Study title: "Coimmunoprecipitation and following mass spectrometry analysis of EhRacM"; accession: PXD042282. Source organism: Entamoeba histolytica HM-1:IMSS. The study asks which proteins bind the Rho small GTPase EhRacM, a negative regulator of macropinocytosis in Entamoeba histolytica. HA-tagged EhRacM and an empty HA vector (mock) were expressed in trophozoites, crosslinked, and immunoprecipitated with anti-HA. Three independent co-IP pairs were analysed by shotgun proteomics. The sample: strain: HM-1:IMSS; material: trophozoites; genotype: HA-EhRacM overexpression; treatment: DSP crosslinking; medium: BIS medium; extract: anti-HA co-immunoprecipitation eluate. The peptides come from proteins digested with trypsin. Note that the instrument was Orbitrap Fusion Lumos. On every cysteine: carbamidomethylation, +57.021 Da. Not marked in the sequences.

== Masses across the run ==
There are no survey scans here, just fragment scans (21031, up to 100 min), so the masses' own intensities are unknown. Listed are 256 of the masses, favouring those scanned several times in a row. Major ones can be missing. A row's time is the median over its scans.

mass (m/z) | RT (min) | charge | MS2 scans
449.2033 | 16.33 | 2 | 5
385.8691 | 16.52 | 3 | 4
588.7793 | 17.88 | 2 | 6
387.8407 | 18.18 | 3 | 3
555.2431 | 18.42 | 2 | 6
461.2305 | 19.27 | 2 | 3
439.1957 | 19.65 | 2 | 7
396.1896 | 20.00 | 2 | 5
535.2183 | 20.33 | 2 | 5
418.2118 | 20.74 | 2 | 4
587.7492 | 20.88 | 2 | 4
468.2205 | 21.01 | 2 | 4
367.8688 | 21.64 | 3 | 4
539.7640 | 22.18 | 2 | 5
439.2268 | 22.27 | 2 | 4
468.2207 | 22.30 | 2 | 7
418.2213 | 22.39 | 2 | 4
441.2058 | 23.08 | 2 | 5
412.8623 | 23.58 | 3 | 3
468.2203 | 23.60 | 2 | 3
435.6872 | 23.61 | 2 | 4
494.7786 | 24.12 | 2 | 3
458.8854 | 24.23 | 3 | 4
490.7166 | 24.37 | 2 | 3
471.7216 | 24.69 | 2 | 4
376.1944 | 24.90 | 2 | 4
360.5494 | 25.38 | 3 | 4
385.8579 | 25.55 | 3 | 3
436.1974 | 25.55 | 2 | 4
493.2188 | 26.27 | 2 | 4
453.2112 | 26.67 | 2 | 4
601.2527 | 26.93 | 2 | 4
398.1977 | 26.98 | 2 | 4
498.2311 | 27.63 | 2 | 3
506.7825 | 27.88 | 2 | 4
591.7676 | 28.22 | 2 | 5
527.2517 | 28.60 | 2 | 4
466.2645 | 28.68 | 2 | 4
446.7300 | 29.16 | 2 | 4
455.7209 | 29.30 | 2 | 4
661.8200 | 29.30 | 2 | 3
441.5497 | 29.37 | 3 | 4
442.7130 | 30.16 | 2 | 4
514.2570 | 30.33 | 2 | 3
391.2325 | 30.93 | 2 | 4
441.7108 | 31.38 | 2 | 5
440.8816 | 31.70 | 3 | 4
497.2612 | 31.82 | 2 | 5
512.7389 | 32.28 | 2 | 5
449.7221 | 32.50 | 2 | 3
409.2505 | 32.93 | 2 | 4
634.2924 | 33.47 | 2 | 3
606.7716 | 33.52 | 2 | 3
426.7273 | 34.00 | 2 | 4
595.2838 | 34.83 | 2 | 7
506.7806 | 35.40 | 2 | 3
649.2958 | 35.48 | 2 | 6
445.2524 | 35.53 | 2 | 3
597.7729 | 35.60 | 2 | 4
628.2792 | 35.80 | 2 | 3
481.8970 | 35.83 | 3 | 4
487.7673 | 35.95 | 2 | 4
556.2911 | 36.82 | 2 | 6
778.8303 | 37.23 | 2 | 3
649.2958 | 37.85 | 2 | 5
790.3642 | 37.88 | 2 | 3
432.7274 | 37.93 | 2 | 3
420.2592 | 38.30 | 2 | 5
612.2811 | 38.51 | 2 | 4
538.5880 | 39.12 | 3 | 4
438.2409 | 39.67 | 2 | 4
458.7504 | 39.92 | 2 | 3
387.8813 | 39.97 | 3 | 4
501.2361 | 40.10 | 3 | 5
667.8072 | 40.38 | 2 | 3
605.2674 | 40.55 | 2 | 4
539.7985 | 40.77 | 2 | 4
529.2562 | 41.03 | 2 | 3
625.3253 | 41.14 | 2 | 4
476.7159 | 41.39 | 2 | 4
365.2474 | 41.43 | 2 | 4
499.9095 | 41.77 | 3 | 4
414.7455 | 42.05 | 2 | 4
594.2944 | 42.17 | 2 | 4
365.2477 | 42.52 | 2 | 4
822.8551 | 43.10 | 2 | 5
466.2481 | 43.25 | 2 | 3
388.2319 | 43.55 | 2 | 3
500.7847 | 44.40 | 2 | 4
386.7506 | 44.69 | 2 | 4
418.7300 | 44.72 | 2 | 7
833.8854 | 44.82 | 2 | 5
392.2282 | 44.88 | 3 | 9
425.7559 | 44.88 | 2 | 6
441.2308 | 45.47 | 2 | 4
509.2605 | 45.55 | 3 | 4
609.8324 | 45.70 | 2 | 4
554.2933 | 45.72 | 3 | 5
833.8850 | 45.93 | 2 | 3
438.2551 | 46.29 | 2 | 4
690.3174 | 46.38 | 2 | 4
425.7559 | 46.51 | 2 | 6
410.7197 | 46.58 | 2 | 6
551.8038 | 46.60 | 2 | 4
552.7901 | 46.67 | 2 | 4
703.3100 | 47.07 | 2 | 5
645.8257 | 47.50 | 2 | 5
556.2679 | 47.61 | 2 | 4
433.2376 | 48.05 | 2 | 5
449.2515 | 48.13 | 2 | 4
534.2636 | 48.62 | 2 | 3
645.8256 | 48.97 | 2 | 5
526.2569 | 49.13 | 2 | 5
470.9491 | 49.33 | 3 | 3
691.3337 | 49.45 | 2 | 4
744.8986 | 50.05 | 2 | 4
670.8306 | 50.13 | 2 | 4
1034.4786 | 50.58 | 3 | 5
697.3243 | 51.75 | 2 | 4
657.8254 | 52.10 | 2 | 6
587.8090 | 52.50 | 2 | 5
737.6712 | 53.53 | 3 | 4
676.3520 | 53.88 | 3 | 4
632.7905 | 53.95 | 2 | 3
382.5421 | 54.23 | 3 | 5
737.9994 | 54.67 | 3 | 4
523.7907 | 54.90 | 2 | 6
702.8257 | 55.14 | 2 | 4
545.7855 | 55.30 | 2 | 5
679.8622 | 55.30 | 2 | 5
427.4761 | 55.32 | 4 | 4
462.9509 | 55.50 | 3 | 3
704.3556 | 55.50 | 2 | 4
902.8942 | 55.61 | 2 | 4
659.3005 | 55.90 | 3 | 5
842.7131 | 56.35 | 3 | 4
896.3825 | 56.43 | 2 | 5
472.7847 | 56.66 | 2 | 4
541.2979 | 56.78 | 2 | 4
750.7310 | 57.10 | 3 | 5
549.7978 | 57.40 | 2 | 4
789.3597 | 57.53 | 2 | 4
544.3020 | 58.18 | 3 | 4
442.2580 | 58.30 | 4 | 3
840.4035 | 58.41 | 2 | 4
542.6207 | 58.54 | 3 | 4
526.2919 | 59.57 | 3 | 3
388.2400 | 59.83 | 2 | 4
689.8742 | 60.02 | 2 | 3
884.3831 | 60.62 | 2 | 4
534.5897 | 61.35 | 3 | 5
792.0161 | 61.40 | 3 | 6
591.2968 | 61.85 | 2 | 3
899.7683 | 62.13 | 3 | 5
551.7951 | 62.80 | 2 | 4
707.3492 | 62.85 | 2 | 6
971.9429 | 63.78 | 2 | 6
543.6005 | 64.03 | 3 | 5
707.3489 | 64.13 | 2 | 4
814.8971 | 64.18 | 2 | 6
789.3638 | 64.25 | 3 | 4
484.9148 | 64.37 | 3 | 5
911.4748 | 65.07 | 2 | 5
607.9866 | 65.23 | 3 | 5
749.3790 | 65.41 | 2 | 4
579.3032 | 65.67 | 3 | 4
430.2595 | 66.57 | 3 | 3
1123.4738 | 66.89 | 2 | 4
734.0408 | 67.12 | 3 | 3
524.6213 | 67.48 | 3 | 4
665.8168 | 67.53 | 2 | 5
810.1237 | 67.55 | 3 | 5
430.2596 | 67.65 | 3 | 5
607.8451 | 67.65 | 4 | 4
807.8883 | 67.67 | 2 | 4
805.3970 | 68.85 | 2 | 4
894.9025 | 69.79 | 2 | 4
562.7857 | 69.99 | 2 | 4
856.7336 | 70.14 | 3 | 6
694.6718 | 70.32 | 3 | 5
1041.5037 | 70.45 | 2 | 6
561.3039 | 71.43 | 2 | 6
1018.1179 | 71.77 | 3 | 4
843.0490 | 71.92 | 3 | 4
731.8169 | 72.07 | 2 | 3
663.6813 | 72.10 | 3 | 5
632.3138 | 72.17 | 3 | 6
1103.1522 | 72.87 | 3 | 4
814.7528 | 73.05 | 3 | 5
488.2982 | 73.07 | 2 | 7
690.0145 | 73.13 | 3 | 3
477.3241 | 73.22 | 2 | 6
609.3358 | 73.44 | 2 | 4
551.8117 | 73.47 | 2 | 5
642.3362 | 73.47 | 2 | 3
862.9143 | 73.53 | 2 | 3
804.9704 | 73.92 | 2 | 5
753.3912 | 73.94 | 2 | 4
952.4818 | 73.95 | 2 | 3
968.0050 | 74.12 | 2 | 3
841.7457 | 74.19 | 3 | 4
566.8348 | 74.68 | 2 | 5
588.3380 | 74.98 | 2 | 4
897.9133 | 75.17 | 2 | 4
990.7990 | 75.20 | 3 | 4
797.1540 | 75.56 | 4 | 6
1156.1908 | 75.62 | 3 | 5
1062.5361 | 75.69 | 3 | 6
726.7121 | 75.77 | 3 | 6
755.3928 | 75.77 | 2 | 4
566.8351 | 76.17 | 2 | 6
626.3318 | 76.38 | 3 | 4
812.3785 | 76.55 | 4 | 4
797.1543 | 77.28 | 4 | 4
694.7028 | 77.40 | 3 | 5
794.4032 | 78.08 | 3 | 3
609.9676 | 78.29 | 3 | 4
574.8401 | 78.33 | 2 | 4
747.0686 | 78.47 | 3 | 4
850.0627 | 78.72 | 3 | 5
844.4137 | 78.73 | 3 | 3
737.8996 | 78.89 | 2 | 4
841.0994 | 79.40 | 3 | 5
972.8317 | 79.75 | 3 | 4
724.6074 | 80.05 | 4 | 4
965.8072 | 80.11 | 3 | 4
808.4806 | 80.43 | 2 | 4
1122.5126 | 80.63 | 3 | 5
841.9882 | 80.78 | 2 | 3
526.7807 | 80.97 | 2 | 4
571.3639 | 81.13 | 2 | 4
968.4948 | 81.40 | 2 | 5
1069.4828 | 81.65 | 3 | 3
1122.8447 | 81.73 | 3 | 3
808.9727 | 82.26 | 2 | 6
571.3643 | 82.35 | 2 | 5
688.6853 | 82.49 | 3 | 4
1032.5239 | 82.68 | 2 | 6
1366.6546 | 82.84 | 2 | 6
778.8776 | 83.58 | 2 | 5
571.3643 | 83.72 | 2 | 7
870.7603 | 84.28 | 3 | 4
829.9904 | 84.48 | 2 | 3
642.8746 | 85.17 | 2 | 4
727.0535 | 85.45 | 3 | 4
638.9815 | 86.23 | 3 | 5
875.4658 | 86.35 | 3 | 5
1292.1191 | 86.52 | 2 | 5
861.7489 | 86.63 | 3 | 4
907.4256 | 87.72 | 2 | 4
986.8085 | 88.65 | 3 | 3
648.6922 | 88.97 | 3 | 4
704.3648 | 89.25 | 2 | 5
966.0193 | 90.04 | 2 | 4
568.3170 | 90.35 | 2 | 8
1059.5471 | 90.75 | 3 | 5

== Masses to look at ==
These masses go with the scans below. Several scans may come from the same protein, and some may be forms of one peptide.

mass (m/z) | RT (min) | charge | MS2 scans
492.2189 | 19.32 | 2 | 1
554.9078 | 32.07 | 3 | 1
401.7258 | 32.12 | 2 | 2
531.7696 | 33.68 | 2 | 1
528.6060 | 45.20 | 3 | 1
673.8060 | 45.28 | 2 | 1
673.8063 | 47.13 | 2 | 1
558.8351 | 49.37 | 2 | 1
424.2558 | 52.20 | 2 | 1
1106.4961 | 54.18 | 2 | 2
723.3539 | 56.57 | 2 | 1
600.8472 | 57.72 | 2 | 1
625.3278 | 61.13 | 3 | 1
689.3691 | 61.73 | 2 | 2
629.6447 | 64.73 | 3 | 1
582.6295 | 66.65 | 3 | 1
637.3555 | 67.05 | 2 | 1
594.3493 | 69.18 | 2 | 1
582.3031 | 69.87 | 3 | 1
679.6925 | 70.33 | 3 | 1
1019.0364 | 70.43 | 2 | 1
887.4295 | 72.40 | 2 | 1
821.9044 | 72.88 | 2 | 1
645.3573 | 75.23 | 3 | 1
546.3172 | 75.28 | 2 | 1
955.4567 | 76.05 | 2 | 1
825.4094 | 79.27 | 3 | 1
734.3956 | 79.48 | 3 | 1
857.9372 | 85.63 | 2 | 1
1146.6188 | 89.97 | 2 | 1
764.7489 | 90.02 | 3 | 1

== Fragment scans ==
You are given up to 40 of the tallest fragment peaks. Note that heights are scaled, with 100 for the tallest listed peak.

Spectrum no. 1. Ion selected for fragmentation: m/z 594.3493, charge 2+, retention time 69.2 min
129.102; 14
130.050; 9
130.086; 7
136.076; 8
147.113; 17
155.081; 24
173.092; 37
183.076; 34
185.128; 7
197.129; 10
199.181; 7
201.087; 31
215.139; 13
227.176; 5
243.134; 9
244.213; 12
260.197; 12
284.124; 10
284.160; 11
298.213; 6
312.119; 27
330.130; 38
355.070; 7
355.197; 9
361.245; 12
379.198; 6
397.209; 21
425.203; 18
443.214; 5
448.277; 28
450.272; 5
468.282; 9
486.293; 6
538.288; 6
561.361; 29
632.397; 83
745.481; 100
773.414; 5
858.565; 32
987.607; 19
Peptide call: EAEILALSTLK
Probability correct: 99%
From: Proteasome subunit alpha type-5 (EHI_004760, Q94561)
Matched peaks: 745.48 y7; 632.40 y6; 330.13 b3; 173.09 a2; 183.08 b2-H2O; 858.57 y8; 201.09 b2; 561.36 y5; 448.28 y4; 312.12 b3-H2O; 987.61 y9; 425.20 b4-H2O; 147.11 y1; 129.10 y1-H2O; 215.14 int. TL; 361.25 y3; 260.20 y2; 197.13 int. TL-H2O; 243.13 int. EI; 199.18 int. IL-CO; 130.09 y1-NH3; 185.13 int. LA; 298.21 int. ILA; 538.29 b5-H2O; 443.21 b4; 227.18 int. IL

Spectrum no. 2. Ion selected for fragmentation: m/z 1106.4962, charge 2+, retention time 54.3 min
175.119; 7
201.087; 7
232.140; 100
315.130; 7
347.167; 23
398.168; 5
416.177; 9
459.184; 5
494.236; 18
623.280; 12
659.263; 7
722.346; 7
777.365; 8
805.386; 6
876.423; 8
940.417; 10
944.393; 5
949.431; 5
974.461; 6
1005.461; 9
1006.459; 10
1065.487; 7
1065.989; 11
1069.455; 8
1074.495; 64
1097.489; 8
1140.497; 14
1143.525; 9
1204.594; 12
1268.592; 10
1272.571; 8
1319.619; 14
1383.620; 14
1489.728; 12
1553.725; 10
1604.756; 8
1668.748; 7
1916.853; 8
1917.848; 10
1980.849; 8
Peptide call: AENTQDGIDKAEAM(ox)VEFNGR isolated at M+1
Probability correct: 85%
From: Aldehyde-alcohol dehydrogenase 2 (ADH2, Q24803)
Matched peaks: 232.14 y2; 1143.53 b11; 416.18 b4; 1097.49 precursor-NH3^2+; 1272.57 b12; 175.12 y1; 659.26 b6; 201.09 b2; 315.13 b3; 944.39 b9; 398.17 b4-H2O; 459.18 int. NTQD

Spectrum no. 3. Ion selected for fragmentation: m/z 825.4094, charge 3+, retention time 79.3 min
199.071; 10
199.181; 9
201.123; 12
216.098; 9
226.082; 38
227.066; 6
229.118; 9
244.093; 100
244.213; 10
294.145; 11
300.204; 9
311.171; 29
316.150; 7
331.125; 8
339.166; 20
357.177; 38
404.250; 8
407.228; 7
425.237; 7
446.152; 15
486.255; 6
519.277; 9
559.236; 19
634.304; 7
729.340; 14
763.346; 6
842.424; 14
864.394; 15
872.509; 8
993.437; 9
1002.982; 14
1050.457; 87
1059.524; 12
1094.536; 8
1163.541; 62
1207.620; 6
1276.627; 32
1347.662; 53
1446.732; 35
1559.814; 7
Peptide call: ENIIDQSDIVAIIGETEDDKEK
Probability correct: 99%
From: Uncharacterized protein (EHI_013190, C4LX85)
Matched peaks: 244.09 b2; 1050.46 y9; 1163.54 y10; 1347.66 y12; 357.18 b3; 226.08 b2-H2O; 1446.73 y13; 1276.63 y11; 339.17 b3-H2O; 864.39 y7; 446.15 int. DQSD; 1002.98 y18^2+; 201.12 int. ID-CO; 1059.52 y19^2+; 229.12 int. ID; 993.44 y8; 519.28 y4; 216.10 a2; 404.25 y3; 331.13 int. DQS; 1559.81 y14; 634.30 y5; 316.15 int. SDI; 763.35 y6; 227.07 b2-NH3

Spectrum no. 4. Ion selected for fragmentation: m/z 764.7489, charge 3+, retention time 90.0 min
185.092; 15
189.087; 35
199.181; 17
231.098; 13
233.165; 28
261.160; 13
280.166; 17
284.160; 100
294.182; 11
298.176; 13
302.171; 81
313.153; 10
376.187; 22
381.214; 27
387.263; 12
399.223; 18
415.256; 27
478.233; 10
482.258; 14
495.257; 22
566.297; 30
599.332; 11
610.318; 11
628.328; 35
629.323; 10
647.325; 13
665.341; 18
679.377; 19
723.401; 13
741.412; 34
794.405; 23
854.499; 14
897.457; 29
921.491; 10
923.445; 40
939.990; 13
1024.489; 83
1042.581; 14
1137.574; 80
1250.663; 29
Peptide call: TSIIPSLTTQIITEDLANSFK
Probability correct: 99%
From: Uncharacterized protein (EHI_013190, C4LX85)
Matched peaks: 284.16 b3-H2O; 1024.49 y9; 302.17 b3; 1137.57 y10; 923.45 y8; 628.33 int. PSLTTQ; 189.09 b2; 566.30 y5; 1250.66 y11; 415.26 b4; 381.21 y3; 794.41 y7; 495.26 y4; 679.38 y6; 399.22 int. PSLT; 280.17 int. IPS-H2O; 185.09 int. PS; 1042.58 b10; 231.10 int. TE; 298.18 int. IPS; 387.26 a4; 294.18 y2; 478.23 y4-NH3

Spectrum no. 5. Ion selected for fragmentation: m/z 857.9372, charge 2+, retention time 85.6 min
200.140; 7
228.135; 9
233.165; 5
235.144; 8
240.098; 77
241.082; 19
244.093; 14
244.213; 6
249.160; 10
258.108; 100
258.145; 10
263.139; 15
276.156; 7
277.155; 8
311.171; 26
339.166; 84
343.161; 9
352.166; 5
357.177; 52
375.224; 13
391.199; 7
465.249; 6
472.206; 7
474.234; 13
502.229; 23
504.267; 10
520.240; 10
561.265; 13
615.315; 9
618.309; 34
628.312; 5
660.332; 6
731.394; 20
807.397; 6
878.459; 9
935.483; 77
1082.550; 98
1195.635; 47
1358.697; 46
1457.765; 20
Peptide call: EQVYLFGFINEVEK
Probability correct: 99%
From: Uncharacterized protein (EHI_013190, C4LX85)
Matched peaks: 258.11 b2; 1082.55 y9; 339.17 b3-H2O; 935.48 y8; 240.10 b2-H2O; 357.18 b3; 1195.64 y10; 1358.70 y11; 618.31 y5; 502.23 b4-H2O; 1457.77 y12; 731.39 y6; 241.08 b2-NH3; 263.14 int. VY; 244.09 int. NE; 375.22 y3; 520.24 b4; 504.27 y4; 249.16 int. YL-CO; 258.15 y2-H2O; 878.46 y7; 615.32 b5-H2O; 228.14 int. QV; 343.16 int. NEV; 235.14 int. VY-CO; 277.16 int. YL; 276.16 y2; 472.21 int. NEVE; 200.14 int. QV-CO; 391.20 int. QVY; 465.25 int. LFGF; 352.17 int. FGF

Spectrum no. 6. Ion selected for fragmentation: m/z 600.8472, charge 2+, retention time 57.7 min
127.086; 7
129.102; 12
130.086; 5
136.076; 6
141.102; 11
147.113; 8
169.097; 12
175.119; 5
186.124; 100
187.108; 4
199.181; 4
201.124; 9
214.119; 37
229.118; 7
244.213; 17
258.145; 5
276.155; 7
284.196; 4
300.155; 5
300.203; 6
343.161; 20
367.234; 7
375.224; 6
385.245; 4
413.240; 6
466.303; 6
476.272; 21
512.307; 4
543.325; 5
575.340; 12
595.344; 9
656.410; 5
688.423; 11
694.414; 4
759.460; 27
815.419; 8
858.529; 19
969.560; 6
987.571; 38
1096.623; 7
Peptide call: NVEVALVTVEK
Probability correct: 99%
From: Proteasome subunit alpha type-5 (EHI_004760, Q94561)
Matched peaks: 186.12 a2; 987.57 y9; 214.12 b2; 759.46 y7; 476.27 y4; 343.16 b3; 858.53 y8; 575.34 y5; 129.10 y1-H2O; 688.42 y6; 201.12 int. VT; 147.11 y1; 229.12 int. VE; 276.16 y2; 413.24 int. EVAL; 969.56 y9-H2O; 375.22 y3; 300.16 int. EVA; 258.15 y2-H2O; 130.09 y1-NH3; 385.25 int. ALVT; 284.20 int. VAL

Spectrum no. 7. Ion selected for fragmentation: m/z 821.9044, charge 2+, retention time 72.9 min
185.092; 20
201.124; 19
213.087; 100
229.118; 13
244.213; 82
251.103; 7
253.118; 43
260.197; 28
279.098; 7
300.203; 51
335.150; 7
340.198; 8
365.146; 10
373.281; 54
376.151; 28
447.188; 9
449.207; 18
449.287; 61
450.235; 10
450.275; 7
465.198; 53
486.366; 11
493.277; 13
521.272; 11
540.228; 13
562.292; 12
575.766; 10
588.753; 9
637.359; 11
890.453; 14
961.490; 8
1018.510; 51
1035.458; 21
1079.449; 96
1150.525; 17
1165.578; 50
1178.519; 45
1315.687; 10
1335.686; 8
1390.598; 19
Peptide call: SGYGLFGANTNLLCR
Probability correct: 90%
From: Uncharacterized protein (EHI_013190, C4LX85)
Matched peaks: 1018.51 y9; 1165.58 y10; 890.45 y7; 365.15 b4; 961.49 y8; 1335.69 y12; 335.15 y2

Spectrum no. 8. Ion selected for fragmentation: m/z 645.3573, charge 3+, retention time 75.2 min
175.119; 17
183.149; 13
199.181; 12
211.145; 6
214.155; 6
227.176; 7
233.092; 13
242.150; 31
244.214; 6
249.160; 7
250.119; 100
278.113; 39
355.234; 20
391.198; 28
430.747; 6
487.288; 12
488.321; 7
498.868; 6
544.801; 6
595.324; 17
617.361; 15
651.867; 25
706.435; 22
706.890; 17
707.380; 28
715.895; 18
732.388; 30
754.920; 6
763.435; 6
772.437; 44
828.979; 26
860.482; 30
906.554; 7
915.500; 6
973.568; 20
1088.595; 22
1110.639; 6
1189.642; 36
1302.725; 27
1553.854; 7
Peptide call: NYILQLTDIKDESLIR
Probability correct: 99%
From: Uncharacterized protein (EHI_013190, C4LX85)
Matched peaks: 250.12 a2; 772.44 y13^2+; 278.11 b2; 1189.64 y10; 242.15 int. LQ; 860.48 y7; 732.39 y6; 391.20 b3; 707.38 y12-NH3^2+; 1302.73 y11; 828.98 y14^2+; 651.87 y11^2+; 1088.60 y9; 973.57 y8; 355.23 int. ILQ; 715.90 y12^2+; 706.89 y12-H2O^2+; 175.12 y1; 595.32 y10^2+; 617.36 y5; 487.29 y8^2+; 199.18 int. IL-CO; 488.32 y4; 227.18 int. IL; 214.16 int. LQ-CO; 430.75 y7^2+; 544.80 y9^2+; 763.44 y13-H2O^2+

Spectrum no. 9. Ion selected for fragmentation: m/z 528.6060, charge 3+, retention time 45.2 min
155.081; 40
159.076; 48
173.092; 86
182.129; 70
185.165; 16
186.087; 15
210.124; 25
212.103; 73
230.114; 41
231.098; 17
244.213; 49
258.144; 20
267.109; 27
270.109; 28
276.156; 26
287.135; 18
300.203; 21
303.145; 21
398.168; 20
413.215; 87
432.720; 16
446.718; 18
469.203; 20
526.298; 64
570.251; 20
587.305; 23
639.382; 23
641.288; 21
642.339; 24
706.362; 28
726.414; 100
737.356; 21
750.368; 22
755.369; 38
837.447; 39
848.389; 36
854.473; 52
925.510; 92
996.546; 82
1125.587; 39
Peptide call: ATGAGTEAAQSILHEK
Probability correct: 99%
From: Proteasome subunit alpha type-5 (EHI_004760, Q94561)
Matched peaks: 726.41 y6; 925.51 y8; 413.22 y3; 173.09 b2; 996.55 y9; 212.10 b3-H2O; 526.30 y4; 854.47 y7; 159.08 int. TG; 230.11 b3; 155.08 b2-H2O; 837.45 y7-NH3; 1125.59 y10; 706.36 y14^2+; 267.11 int. HE; 276.16 y2; 642.34 y12^2+; 639.38 y5; 641.29 b8-H2O; 570.25 b7-H2O; 258.14 y2-H2O; 287.14 int. AQS; 231.10 int. TE; 186.09 int. GAG

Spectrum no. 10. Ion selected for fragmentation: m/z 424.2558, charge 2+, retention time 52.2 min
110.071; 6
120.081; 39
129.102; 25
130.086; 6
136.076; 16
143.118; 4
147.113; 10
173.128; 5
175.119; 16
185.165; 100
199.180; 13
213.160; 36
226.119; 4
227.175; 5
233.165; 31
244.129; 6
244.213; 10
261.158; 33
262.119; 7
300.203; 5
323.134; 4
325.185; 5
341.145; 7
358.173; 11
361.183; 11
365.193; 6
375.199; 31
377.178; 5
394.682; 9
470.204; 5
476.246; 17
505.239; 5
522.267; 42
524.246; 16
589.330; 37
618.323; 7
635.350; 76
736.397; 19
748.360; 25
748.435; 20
Peptide call: VLLFNNK
Probability correct: 99%
From: Uncharacterized protein (EHI_013190, C4LX85)
Matched peaks: 185.17 a2; 635.35 y5; 522.27 y4; 120.08 imm F; 213.16 b2; 261.16 y2; 375.20 y3; 129.10 y1-H2O; 748.44 y6; 199.18 int. LL-CO; 358.17 y3-NH3; 147.11 y1; 618.32 y5-NH3; 262.12 int. FN; 244.13 y2-NH3; 130.09 y1-NH3; 227.18 int. LL; 505.24 y4-NH3

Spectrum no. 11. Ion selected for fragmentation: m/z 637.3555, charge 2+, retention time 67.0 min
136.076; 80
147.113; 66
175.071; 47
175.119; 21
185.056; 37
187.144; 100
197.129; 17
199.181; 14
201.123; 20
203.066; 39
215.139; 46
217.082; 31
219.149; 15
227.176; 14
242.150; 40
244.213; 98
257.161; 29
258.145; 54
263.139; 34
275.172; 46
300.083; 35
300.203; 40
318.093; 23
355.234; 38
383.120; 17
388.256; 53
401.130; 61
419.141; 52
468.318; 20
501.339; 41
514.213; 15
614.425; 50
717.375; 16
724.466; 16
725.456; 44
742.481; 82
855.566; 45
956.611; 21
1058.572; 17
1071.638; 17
Peptide call: DSDTIQLLIQK
Probability correct: 99%
From: Uncharacterized protein (EHI_013190, C4LX85)
Matched peaks: 187.14 int. TI-CO; 742.48 y6; 147.11 y1; 401.13 b4-H2O; 258.15 y2-NH3; 388.26 y3; 419.14 b4; 614.43 y5; 175.07 a2; 215.14 int. TI; 275.17 y2; 855.57 y7; 725.46 y6-NH3; 501.34 y4; 242.15 int. IQ; 203.07 b2; 355.23 int. IQL; 185.06 b2-H2O; 300.08 b3-H2O; 217.08 int. DT; 257.16 y2-H2O; 318.09 b3; 956.61 y8; 468.32 int. IQLL; 1071.64 y9; 197.13 int. TI-H2O; 514.21 b5-H2O; 227.18 int. LL; 199.18 int. LL-CO

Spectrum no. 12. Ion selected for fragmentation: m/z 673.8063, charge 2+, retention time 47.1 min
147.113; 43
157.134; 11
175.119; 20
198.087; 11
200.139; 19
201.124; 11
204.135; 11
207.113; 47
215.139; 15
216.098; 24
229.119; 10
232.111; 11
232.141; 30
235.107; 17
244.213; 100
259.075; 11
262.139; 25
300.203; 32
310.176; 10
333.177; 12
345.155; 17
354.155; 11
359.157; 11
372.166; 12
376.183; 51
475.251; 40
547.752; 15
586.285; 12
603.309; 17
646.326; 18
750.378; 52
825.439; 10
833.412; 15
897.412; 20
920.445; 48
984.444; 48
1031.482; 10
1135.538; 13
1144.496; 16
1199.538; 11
Peptide call: FSQSM(ox)FQVNDK
Probability correct: 99%
From: Uncharacterized protein (EHI_013190, C4LX85)
Matched peaks: 750.38 y6; 376.18 y3; 920.45 y8-CH4SO; 984.44 y8; 207.11 a2; 147.11 y1; 475.25 y4; 262.14 y2; 216.10 int. SQ; 897.41 y7; 235.11 b2; 603.31 y5; 345.16 b3-H2O; 547.75 y9-H2O^2+; 833.41 y7-CH4SO; 1135.54 y10-CH4SO; 586.29 y5-NH3; 198.09 int. SQ-H2O; 359.16 y3-NH3; 1199.54 y10

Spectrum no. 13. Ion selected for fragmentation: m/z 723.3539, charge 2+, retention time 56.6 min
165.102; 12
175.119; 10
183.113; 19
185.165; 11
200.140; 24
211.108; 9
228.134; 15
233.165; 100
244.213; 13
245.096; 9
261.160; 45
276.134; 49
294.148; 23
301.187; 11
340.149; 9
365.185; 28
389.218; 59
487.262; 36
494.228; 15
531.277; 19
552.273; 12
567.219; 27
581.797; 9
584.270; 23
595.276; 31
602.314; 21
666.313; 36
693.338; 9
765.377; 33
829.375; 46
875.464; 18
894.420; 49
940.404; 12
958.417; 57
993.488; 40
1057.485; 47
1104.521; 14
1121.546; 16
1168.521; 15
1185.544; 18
Peptide call: LFQVEYATEAM(ox)K
Probability correct: 99%
From: Proteasome subunit alpha type-5 (EHI_004760, Q94561)
Matched peaks: 233.17 a2; 389.22 b3; 958.42 y8; 894.42 y8-CH4SO; 276.13 int. FQ; 1057.49 y9; 829.38 y7; 261.16 b2; 993.49 y9-CH4SO; 666.31 y6; 765.38 y7-CH4SO; 595.28 y5; 365.19 y3; 200.14 int. QV-CO; 294.15 y2; 584.27 y10-H2O^2+; 602.31 y6-CH4SO; 531.28 y5-CH4SO; 1185.54 y10; 1121.55 y10-CH4SO; 228.13 int. QV; 1168.52 y10-NH3; 494.23 y4; 940.40 y8-H2O; 301.19 y3-CH4SO

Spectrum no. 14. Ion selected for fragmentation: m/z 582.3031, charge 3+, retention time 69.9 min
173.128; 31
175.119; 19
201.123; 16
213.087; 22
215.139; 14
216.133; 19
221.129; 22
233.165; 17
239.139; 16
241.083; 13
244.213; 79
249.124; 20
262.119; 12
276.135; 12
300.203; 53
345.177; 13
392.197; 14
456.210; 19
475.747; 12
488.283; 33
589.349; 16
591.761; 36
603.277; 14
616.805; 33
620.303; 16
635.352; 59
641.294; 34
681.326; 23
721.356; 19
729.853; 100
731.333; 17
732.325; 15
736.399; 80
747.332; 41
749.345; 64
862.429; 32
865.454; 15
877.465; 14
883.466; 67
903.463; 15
Peptide call: SKEFQEIFTFNNIK
Probability correct: 99%
From: Uncharacterized protein (EHI_013190, C4LX85)
Matched peaks: 736.40 y6; 883.47 y7; 749.35 b6; 635.35 y5; 488.28 y4; 862.43 b7; 216.13 b2; 731.33 b6-H2O; 620.30 b5; 865.45 y7-H2O; 732.33 b6-NH3; 603.28 b5-NH3; 345.18 b3

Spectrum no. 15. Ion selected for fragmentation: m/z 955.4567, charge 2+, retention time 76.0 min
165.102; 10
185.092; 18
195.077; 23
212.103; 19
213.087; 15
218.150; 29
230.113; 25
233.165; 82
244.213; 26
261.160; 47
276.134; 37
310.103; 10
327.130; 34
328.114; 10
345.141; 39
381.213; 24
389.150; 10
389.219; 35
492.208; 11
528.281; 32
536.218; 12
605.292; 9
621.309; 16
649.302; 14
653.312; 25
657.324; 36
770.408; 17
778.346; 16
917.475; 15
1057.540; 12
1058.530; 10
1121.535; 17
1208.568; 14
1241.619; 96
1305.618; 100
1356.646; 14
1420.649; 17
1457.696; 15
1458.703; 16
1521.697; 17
Peptide call: LFQTDPSGM(ox)FIEFYAK
Probability correct: 99%
From: Proteasome subunit alpha type-5 (EHI_004760, Q94561)
Matched peaks: 1305.62 y11; 1241.62 y11-CH4SO; 233.17 a2; 261.16 b2; 345.14 int. QTD; 276.13 int. FQ; 657.32 y5; 389.22 b3; 327.13 int. QTD-H2O; 528.28 y4; 218.15 y2; 653.31 y11^2+; 230.11 int. QT; 381.21 y3; 212.10 int. QT-H2O; 185.09 int. PS; 1521.70 y13; 1121.54 y9; 770.41 y6; 1420.65 y12; 1458.70 y13-CH4SO isotope; 213.09 int. DP; 1457.70 y13-CH4SO; 917.48 y7; 1208.57 y10; 649.30 int. PSGM(ox)FI; 1356.65 y12-CH4SO; 536.22 int. PSGM(ox)F; 1057.54 y9-CH4SO; 492.21 int. FQTD; 389.15 int. PSGM(ox); 605.29 b5

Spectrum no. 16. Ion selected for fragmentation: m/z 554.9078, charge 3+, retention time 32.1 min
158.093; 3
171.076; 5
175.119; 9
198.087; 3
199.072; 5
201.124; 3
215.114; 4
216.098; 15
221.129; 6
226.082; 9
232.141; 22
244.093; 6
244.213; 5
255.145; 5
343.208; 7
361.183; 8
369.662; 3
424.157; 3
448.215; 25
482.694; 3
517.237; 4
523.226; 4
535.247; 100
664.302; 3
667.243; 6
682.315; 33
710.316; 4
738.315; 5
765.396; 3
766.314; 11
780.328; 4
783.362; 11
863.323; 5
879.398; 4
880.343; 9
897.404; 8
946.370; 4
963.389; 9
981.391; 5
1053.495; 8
Peptide call: NENDHGVNTFSSEGR
Probability correct: 99%
From: Proteasome subunit alpha type-5 (EHI_004760, Q94561)
Matched peaks: 535.25 y5; 682.32 y6; 448.22 y4; 232.14 y2; 216.10 a2; 766.31 b7; 783.36 y7; 175.12 y1; 963.39 b9-H2O; 226.08 b2-H2O; 897.40 y8; 1053.50 y10; 361.18 y3; 667.24 b6; 244.09 b2; 863.32 b8-NH3; 738.32 a7; 879.40 y8-H2O; 517.24 y5-H2O; 710.32 y13^2+; 215.11 y2-NH3; 158.09 y1-NH3; 482.69 b9-NH3^2+; 424.16 int. NDHG; 664.30 y6-H2O

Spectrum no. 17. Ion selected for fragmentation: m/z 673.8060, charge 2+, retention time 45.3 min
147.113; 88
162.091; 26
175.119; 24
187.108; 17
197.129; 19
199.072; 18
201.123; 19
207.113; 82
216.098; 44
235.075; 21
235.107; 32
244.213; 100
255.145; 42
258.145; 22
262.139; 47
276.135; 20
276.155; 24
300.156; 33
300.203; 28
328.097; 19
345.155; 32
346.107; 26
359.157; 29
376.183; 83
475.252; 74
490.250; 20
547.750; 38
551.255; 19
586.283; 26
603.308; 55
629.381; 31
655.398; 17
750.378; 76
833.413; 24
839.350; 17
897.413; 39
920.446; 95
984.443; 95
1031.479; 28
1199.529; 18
Same precursor as scan 12, but 2 min earlier. The peaks in common include that scan's y2, y3, y4, y5, y6, y7, y8 and y10.
Peptide call: FSQSM(ox)FQVNDK
Probability correct: 99%
From: Uncharacterized protein (EHI_013190, C4LX85)
Matched peaks: 920.45 y8-CH4SO; 984.44 y8; 147.11 y1; 376.18 y3; 207.11 a2; 750.38 y6; 475.25 y4; 603.31 y5; 262.14 y2; 216.10 int. SQ; 897.41 y7; 547.75 y9-H2O^2+; 345.16 b3-H2O; 235.11 b2; 359.16 y3-NH3; 586.28 y5-NH3; 833.41 y7-CH4SO; 235.08 int. SM(ox); 276.14 int. FQ; 1199.53 y10

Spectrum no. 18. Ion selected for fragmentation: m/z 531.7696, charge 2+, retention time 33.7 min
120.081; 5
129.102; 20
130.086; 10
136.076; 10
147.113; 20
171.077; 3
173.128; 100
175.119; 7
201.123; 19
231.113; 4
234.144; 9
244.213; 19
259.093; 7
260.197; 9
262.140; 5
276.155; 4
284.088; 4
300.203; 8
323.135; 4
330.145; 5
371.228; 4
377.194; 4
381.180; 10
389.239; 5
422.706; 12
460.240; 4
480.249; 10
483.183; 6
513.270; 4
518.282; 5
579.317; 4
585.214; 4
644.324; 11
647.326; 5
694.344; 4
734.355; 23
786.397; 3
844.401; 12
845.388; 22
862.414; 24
Peptide call: SIQSEEELK
Probability correct: 99%
From: Uncharacterized protein (EHI_013190, C4LX85)
Matched peaks: 173.13 a2; 862.41 y7; 734.36 y6; 845.39 y7-NH3; 129.10 y1-H2O; 147.11 y1; 201.12 b2; 422.71 y7-H2O^2+; 844.40 y7-H2O; 130.09 y1-NH3; 260.20 y2; 259.09 int. EE; 647.33 y5; 518.28 y4; 389.24 y3; 371.23 y3-H2O

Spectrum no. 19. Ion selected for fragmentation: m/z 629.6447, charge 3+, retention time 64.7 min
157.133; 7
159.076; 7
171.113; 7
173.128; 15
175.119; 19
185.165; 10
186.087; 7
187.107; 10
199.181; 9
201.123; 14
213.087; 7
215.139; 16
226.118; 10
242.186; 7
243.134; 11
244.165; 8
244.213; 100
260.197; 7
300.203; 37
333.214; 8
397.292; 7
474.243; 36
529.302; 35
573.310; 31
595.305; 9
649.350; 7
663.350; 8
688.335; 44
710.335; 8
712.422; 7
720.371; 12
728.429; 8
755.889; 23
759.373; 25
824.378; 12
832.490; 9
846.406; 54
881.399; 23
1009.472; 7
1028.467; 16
Peptide call: IKEIVEM(ox)FGNDFDSVK
Probability correct: 90%
From: Uncharacterized protein (EHI_013190, C4LX85)
Matched peaks: 881.40 y8; 1028.47 y9; 824.38 y7; 595.31 y5; 710.34 y6; 333.21 y3; 712.42 b6; 242.19 b2

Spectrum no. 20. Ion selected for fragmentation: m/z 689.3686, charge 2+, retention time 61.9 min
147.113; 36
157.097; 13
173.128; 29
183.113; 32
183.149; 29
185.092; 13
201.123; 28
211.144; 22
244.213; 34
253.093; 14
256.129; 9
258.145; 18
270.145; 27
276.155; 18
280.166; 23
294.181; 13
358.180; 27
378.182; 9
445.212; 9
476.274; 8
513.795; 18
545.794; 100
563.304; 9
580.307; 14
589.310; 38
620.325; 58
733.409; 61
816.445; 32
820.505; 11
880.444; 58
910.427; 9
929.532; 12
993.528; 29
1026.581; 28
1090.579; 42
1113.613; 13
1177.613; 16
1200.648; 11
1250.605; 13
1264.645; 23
Peptide call: ISSPLM(ox)LGSSIEK
Probability correct: 99%
From: Proteasome subunit alpha type-5 (EHI_004760, Q94561)
Matched peaks: 545.79 y10^2+; 733.41 y7; 880.44 y8; 620.33 y6; 1090.58 y10; 589.31 y11^2+; 147.11 y1; 183.11 b2-H2O; 816.45 y8-CH4SO; 173.13 a2; 183.15 int. PL-CO; 993.53 y9; 1026.58 y10-CH4SO; 201.12 b2; 358.18 int. PLM(ox); 270.15 b3-H2O; 1264.65 y12; 211.14 int. PL; 258.15 y2-H2O; 276.16 y2; 513.80 y10-CH4SO^2+; 1177.61 y11; 580.31 y11-H2O^2+; 157.10 int. SP-CO; 1113.61 y11-CH4SO; 185.09 int. SP; 929.53 y9-CH4SO; 1200.65 y12-CH4SO; 445.21 int. SPLM(ox); 563.30 y5; 476.27 y4

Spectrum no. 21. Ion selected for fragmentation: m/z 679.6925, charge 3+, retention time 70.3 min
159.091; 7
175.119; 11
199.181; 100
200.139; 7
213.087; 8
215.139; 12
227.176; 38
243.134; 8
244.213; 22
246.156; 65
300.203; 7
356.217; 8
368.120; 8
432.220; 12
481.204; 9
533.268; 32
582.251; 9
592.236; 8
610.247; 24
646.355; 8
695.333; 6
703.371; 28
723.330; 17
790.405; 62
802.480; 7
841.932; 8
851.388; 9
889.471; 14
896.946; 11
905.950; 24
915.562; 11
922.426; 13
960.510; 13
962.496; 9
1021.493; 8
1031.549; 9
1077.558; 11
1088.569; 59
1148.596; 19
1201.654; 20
Peptide call: IIEIDDHIGAAVSGLTADAR
Probability correct: 99%
From: Proteasome subunit alpha type-5 (EHI_004760, Q94561)
Matched peaks: 199.18 a2; 246.16 y2; 790.41 y8; 1088.57 y12; 227.18 b2; 533.27 y5; 703.37 y7; 905.95 y18^2+; 1201.65 y13; 1148.60 b11; 889.47 y9; 960.51 y10; 432.22 y4; 215.14 int. LT; 1077.56 b10; 175.12 y1; 896.95 y18-H2O^2+; 962.50 y19^2+; 481.20 int. IDDH; 1031.55 y11; 356.22 b3; 243.13 int. IE; 646.36 y6; 368.12 int. DDH

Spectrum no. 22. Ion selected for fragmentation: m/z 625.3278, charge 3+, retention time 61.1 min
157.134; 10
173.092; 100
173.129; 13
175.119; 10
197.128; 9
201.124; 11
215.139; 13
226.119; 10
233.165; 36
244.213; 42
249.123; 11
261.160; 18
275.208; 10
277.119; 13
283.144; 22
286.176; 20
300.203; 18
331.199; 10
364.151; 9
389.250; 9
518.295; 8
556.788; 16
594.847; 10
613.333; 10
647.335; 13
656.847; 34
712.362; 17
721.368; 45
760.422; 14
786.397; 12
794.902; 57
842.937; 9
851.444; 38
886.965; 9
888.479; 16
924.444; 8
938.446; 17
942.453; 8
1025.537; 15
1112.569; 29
Peptide call: TALFESISHQIEENKK
Probability correct: 99%
From: Uncharacterized protein (EHI_013190, C4LX85)
Matched peaks: 173.09 b2; 794.90 y13^2+; 721.37 y12^2+; 851.44 y14^2+; 233.17 int. LF-CO; 656.85 y11^2+; 1112.57 y9; 286.18 b3; 261.16 int. LF; 712.36 y12-H2O^2+; 556.79 y9^2+; 888.48 y7; 1025.54 y8; 760.42 y6; 173.13 int. SI-CO; 277.12 int. FE; 647.34 y5; 201.12 int. SI; 249.12 int. FE-CO; 275.21 y2; 613.33 y10^2+; 364.15 int. FES; 842.94 y14-NH3^2+; 886.97 y15^2+; 389.25 y3; 518.30 y4

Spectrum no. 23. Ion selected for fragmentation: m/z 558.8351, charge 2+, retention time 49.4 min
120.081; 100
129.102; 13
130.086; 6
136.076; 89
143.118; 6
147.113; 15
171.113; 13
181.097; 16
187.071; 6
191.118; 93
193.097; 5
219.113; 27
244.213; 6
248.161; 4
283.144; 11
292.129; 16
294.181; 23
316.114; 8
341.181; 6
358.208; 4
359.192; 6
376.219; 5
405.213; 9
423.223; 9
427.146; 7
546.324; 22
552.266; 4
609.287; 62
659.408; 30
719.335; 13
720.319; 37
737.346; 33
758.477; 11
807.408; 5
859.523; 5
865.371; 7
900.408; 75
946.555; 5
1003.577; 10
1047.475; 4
Peptide call: LGSTVIGIQTK
Probability correct: 99%
From: Proteasome subunit alpha type-5 (EHI_004760, Q94561)
Matched peaks: 659.41 y6; 546.32 y5; 147.11 y1; 129.10 y1-H2O; 171.11 b2; 758.48 y7; 1003.58 y10; 130.09 y1-NH3; 359.19 b4; 143.12 a2; 341.18 b4-H2O; 376.22 y3; 859.52 y8; 946.56 y9; 248.16 y2; 358.21 y3-H2O
Further peaks fit a co-eluting peptide: AFYQGEEFK (2+, m/z 559.76): 219.11 b2; 294.18 y2; 423.22 y3; 552.27 y4; 609.29 y5; 737.35 y6; 900.41 y7; 1047.48 y8

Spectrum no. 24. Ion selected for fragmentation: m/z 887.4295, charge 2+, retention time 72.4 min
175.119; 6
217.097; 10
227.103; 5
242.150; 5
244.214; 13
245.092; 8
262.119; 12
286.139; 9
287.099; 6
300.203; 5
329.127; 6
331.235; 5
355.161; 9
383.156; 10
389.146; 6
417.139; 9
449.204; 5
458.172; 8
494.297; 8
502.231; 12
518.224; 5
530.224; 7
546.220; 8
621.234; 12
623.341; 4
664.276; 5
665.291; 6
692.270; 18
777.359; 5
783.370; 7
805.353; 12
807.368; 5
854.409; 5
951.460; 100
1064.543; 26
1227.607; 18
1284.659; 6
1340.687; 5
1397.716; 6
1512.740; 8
Peptide call: FNN(deam)GLYLPACEYALK
Probability correct: 90%
From: Uncharacterized protein (EHI_013190, C4LX85)
Matched peaks: 951.46 y8; 1064.54 y9; 692.27 int. PACEYA; 1227.61 y10; 621.23 int. PACEY; 262.12 b2; 417.14 b4-NH3; 286.14 int. N(deam)GL; 494.30 y4; 458.17 int. PACE; 1512.74 y13; 245.09 b2-NH3; 530.22 b5-NH3; 783.37 y6; 329.13 int. PAC; 287.10 int. NN(deam)G; 1397.72 y12; 854.41 y7; 331.24 y3; 1340.69 y11; 449.20 int. N(deam)GLY; 623.34 y5

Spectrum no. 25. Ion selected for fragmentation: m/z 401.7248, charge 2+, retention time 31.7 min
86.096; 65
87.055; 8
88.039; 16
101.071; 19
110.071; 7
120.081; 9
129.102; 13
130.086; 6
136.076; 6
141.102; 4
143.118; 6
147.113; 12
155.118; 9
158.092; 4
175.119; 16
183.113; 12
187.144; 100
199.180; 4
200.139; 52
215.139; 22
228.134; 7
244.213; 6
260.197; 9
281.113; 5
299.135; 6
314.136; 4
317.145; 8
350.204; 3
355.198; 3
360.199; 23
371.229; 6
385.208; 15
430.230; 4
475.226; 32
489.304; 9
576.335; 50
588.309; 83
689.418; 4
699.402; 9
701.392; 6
Peptide call: TLIDNAR
Probability correct: 99%
From: Proteasome subunit alpha type-5 (EHI_004760, Q94561)
Matched peaks: 187.14 a2; 588.31 y5; 86.10 imm L/I; 475.23 y4; 360.20 y3; 215.14 b2; 88.04 imm D; 175.12 y1; 87.06 imm N; 701.39 y6; 158.09 y1-NH3

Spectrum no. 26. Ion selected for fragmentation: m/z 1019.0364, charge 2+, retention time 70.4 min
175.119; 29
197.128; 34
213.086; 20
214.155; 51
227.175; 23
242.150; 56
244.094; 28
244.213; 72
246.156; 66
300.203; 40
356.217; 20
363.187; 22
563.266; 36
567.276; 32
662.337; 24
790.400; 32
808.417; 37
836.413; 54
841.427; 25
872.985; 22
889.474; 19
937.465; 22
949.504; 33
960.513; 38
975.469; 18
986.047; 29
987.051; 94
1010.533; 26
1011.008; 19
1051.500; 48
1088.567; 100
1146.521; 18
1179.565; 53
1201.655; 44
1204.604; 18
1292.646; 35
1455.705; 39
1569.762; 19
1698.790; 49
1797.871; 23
Same neutral mass as scan 21, in a different charge state and at about the same time. Recurring here: that scan's b3, y1, y2, y8, y9, y10, y12 and y13.
Peptide call: IIEIDDHIGAAVSGLTADAR
Probability correct: 90%
From: Proteasome subunit alpha type-5 (EHI_004760, Q94561)
Matched peaks: 1088.57 y12; 246.16 y2; 242.15 int. IGA; 836.41 b7; 1201.66 y13; 960.51 y10; 808.42 a7; 949.50 b8; 790.40 y8; 175.12 y1; 841.43 y17^2+; 227.18 b2; 356.22 b3; 889.47 y9

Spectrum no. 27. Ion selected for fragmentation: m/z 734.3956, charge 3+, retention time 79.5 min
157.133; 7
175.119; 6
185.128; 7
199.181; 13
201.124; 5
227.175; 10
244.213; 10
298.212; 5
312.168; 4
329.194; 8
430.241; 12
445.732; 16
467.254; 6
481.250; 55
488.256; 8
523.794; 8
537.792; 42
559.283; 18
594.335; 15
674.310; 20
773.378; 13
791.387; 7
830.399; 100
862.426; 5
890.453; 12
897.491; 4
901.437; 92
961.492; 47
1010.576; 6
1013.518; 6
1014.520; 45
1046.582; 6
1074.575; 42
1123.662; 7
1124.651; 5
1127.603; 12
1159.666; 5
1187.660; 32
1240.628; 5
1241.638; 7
Peptide call: VM(ox)SRPFGVALLIAGVDETGPR
Probability correct: 99%
From: Proteasome subunit alpha type-5 (EHI_004760, Q94561)
Matched peaks: 830.40 y8; 901.44 y9; 481.25 b9^2+; 961.49 b9; 1014.52 y10; 537.79 b10^2+; 1074.58 b10; 1187.66 b11; 674.31 y6; 559.28 y5; 445.73 b8^2+; 594.34 b11^2+; 773.38 y7; 199.18 int. LL-CO; 430.24 y4; 1127.60 y11; 890.45 b8; 227.18 int. LL; 329.19 y3; 1123.66 b11-CH4SO; 791.39 b7; 157.13 int. AL-CO; 185.13 int. AL; 1010.58 b10-CH4SO; 1046.58 a10; 175.12 y1; 1159.67 a11; 298.21 int. ALL; 312.17 y3-NH3; 897.49 b9-CH4SO

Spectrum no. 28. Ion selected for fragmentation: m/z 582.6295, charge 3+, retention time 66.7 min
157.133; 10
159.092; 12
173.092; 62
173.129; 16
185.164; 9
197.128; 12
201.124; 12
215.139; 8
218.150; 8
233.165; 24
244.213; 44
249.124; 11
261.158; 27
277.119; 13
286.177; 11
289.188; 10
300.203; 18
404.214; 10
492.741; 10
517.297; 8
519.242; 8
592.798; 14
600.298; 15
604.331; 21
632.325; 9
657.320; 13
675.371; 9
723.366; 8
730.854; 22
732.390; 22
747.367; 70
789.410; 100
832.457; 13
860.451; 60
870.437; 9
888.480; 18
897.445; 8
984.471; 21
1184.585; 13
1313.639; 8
Compared with scan 22, the neutral mass is about 128.09 Da lighter. The peaks in common include that scan's b2 and b3. Moved by the same mass: that scan's y3 to 261.16 (y2 here), y5 to 519.24 (y4 here), y6 to 632.33 (y5 here), y8 to 897.45 (y7 here), y9 to 984.47 (y8 here).
Peptide call: TALFESISHQIEENK
Probability correct: 99%
From: Uncharacterized protein (EHI_013190, C4LX85)
Matched peaks: 173.09 b2; 261.16 y2; 730.85 y12^2+; 984.47 y8; 592.80 y10^2+; 1184.59 y10; 657.32 y11^2+; 286.18 b3; 492.74 y8^2+; 632.33 y5; 897.45 y7; 519.24 y4; 1313.64 y11

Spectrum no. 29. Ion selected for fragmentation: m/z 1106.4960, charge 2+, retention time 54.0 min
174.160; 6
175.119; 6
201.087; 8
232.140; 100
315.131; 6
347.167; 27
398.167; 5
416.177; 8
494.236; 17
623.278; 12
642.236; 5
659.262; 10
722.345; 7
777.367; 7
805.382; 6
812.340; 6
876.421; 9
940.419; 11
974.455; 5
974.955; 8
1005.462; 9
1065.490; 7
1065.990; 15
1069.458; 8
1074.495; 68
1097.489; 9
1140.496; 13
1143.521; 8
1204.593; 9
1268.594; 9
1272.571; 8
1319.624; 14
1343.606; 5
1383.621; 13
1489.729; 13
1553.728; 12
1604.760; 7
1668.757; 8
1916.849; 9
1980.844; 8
Peptide call: AENTQDGIDKAEAM(ox)VEFNGR isolated at M+1
Probability correct: 85%
From: Aldehyde-alcohol dehydrogenase 2 (ADH2, Q24803)
Matched peaks: 232.14 y2; 940.42 y17-NH3^2+; 659.26 b6; 1097.49 precursor-NH3^2+; 416.18 b4; 201.09 b2; 1272.57 b12; 1143.52 b11; 175.12 y1; 812.34 b8-NH3; 315.13 b3; 642.24 b6-NH3; 398.17 b4-H2O; 1343.61 b13

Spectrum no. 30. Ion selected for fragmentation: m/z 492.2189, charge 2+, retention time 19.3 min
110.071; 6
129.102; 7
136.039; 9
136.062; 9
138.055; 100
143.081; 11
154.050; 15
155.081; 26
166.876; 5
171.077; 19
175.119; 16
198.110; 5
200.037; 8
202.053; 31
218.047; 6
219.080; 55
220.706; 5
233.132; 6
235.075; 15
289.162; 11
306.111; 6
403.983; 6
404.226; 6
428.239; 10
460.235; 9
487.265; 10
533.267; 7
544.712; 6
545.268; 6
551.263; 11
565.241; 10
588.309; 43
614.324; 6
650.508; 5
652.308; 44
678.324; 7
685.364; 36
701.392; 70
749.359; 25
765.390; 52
Peptide call: SM(ox)ALM(ox)ENR
Probability correct: 90%
From: Uncharacterized protein (EHI_013190, C4LX85)
Matched peaks: 685.36 y6-CH4SO; 749.36 y6; 171.08 b2-CH4SO; 175.12 y1; 235.08 b2; 289.16 y2; 565.24 y4; 678.32 y5; 614.32 y5-CH4SO; 306.11 b3
Further peaks fit a co-eluting peptide: AM(ox)ITM(ox)TQR (2+, m/z 492.24): 219.08 b2; 404.23 y3; 551.26 y4; 652.31 y5; 765.39 y6

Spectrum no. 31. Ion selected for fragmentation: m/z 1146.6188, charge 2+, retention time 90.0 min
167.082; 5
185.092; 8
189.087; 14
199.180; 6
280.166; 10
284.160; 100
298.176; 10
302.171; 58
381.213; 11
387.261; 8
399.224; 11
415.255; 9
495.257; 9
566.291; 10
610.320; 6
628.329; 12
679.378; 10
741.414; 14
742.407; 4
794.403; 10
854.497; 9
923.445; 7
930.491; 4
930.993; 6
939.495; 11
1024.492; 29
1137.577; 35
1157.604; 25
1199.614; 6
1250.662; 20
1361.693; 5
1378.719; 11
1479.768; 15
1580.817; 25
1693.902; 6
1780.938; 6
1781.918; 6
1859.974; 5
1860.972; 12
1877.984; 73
Same neutral mass as scan 4, in a different charge state and at about the same time. The peaks in common include scan 4's y4, y5, y6, y7, y8, y9, y10 and y11.
Peptide call: TSIIPSLTTQIITEDLANSFK
Probability correct: 99%
From: Uncharacterized protein (EHI_013190, C4LX85)
Matched peaks: 284.16 b3-H2O; 1877.98 y17; 302.17 b3; 1137.58 y10; 1024.49 y9; 1580.82 y14; 1250.66 y11; 1479.77 y13; 189.09 b2; 1860.97 y17-NH3; 628.33 int. PSLTTQ; 381.21 y3; 939.50 y17^2+; 1378.72 y12; 399.22 int. PSLT; 566.29 y5; 794.40 y7; 679.38 y6; 298.18 int. IPS; 280.17 int. IPS-H2O; 415.26 b4; 495.26 y4; 185.09 int. PS; 387.26 a4; 923.45 y8; 1780.94 y16; 1693.90 y15; 930.99 y17-H2O^2+ isotope; 1859.97 y17-H2O; 1361.69 y12-NH3; 167.08 int. PS-H2O; 930.49 y17-H2O^2+

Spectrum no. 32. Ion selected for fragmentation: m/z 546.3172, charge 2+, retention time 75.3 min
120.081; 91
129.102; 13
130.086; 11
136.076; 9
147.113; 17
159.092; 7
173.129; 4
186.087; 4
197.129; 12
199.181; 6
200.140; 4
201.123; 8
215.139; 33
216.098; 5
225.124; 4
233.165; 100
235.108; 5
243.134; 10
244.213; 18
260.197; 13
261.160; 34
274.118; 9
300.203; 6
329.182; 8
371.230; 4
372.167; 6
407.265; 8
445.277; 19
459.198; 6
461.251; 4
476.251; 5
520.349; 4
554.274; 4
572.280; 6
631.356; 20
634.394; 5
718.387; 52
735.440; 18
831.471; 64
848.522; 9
Peptide call: FIISWGQLK
Probability correct: 99%
From: Uncharacterized protein (EHI_013190, C4LX85)
Matched peaks: 233.17 a2; 120.08 imm F; 831.47 y7; 718.39 y6; 261.16 b2; 631.36 y5; 445.28 y4; 147.11 y1; 260.20 y2; 129.10 y1-H2O; 130.09 y1-NH3; 274.12 int. SW; 201.12 int. IS; 159.09 imm W; 459.20 int. SWGQ; 372.17 int. WGQ; 173.13 int. IS-CO; 186.09 int. GQ; 371.23 y3-NH3

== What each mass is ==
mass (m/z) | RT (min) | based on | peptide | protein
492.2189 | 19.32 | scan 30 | SM(ox)ALM(ox)ENR | Uncharacterized protein (C4LX85)
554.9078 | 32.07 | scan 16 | NENDHGVNTFSSEGR | EHI_004760
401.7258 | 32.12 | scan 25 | TLIDNAR | EHI_004760
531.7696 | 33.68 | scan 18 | SIQSEEELK | Uncharacterized protein (C4LX85)
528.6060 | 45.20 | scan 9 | ATGAGTEAAQSILHEK | EHI_004760
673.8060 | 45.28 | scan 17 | FSQSM(ox)FQVNDK | Uncharacterized protein (C4LX85)
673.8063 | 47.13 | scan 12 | FSQSM(ox)FQVNDK | Uncharacterized protein (C4LX85)
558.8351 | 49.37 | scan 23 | LGSTVIGIQTK | EHI_004760
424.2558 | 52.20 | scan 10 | VLLFNNK | Uncharacterized protein (C4LX85)
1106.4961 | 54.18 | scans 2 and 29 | AENTQDGIDKAEAM(ox)VEFNGR isolated at M+1 | ADH2
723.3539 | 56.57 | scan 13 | LFQVEYATEAM(ox)K | EHI_004760
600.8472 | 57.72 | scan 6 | NVEVALVTVEK | EHI_004760
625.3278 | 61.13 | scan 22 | TALFESISHQIEENKK | Uncharacterized protein (C4LX85)
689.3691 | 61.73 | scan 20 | ISSPLM(ox)LGSSIEK | EHI_004760
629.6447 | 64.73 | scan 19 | IKEIVEM(ox)FGNDFDSVK | Uncharacterized protein (C4LX85)
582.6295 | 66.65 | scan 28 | TALFESISHQIEENK | Uncharacterized protein (C4LX85)
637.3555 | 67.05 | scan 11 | DSDTIQLLIQK | Uncharacterized protein (C4LX85)
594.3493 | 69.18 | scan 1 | EAEILALSTLK | EHI_004760
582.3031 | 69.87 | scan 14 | SKEFQEIFTFNNIK | Uncharacterized protein (C4LX85)
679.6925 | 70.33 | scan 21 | IIEIDDHIGAAVSGLTADAR | EHI_004760
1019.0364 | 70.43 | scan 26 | IIEIDDHIGAAVSGLTADAR | EHI_004760
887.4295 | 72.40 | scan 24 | FNN(deam)GLYLPACEYALK | Uncharacterized protein (C4LX85)
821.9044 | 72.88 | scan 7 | SGYGLFGANTNLLCR | Uncharacterized protein (C4LX85)
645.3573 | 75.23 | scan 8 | NYILQLTDIKDESLIR | Uncharacterized protein (C4LX85)
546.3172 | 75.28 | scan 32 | FIISWGQLK | Uncharacterized protein (C4LX85)
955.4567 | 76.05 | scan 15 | LFQTDPSGM(ox)FIEFYAK | EHI_004760
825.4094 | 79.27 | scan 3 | ENIIDQSDIVAIIGETEDDKEK | Uncharacterized protein (C4LX85)
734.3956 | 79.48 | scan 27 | VM(ox)SRPFGVALLIAGVDETGPR | EHI_004760
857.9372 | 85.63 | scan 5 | EQVYLFGFINEVEK | Uncharacterized protein (C4LX85)
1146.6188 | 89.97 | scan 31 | TSIIPSLTTQIITEDLANSFK | Uncharacterized protein (C4LX85)
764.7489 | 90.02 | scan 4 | TSIIPSLTTQIITEDLANSFK | Uncharacterized protein (C4LX85)

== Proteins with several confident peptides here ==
- Scans 1, 6, 9, 13, 15, 16, 20, 21, 23, 25, 26 and 27: 11 peptides of Proteasome subunit alpha type-5 (EHI_004760, Q94561). These scans cover residues 6-43, 54-93, 132-184, 193-203 and 214-224 of its 247 residues.
- Scans 3, 4, 5, 7, 8, 10, 11, 12, 14, 17, 18, 19, 22, 24, 28, 30, 31 and 32: 16 peptides of Uncharacterized protein (EHI_013190, C4LX85). These scans cover residues 50-56, 100-108, 148-162, 203-216, 233-241, 258-268, 274-281, 317-330, 347-357, 386-401, 408-429, 459-479, 554-568, 590-605 and 641-656 of its 853 residues.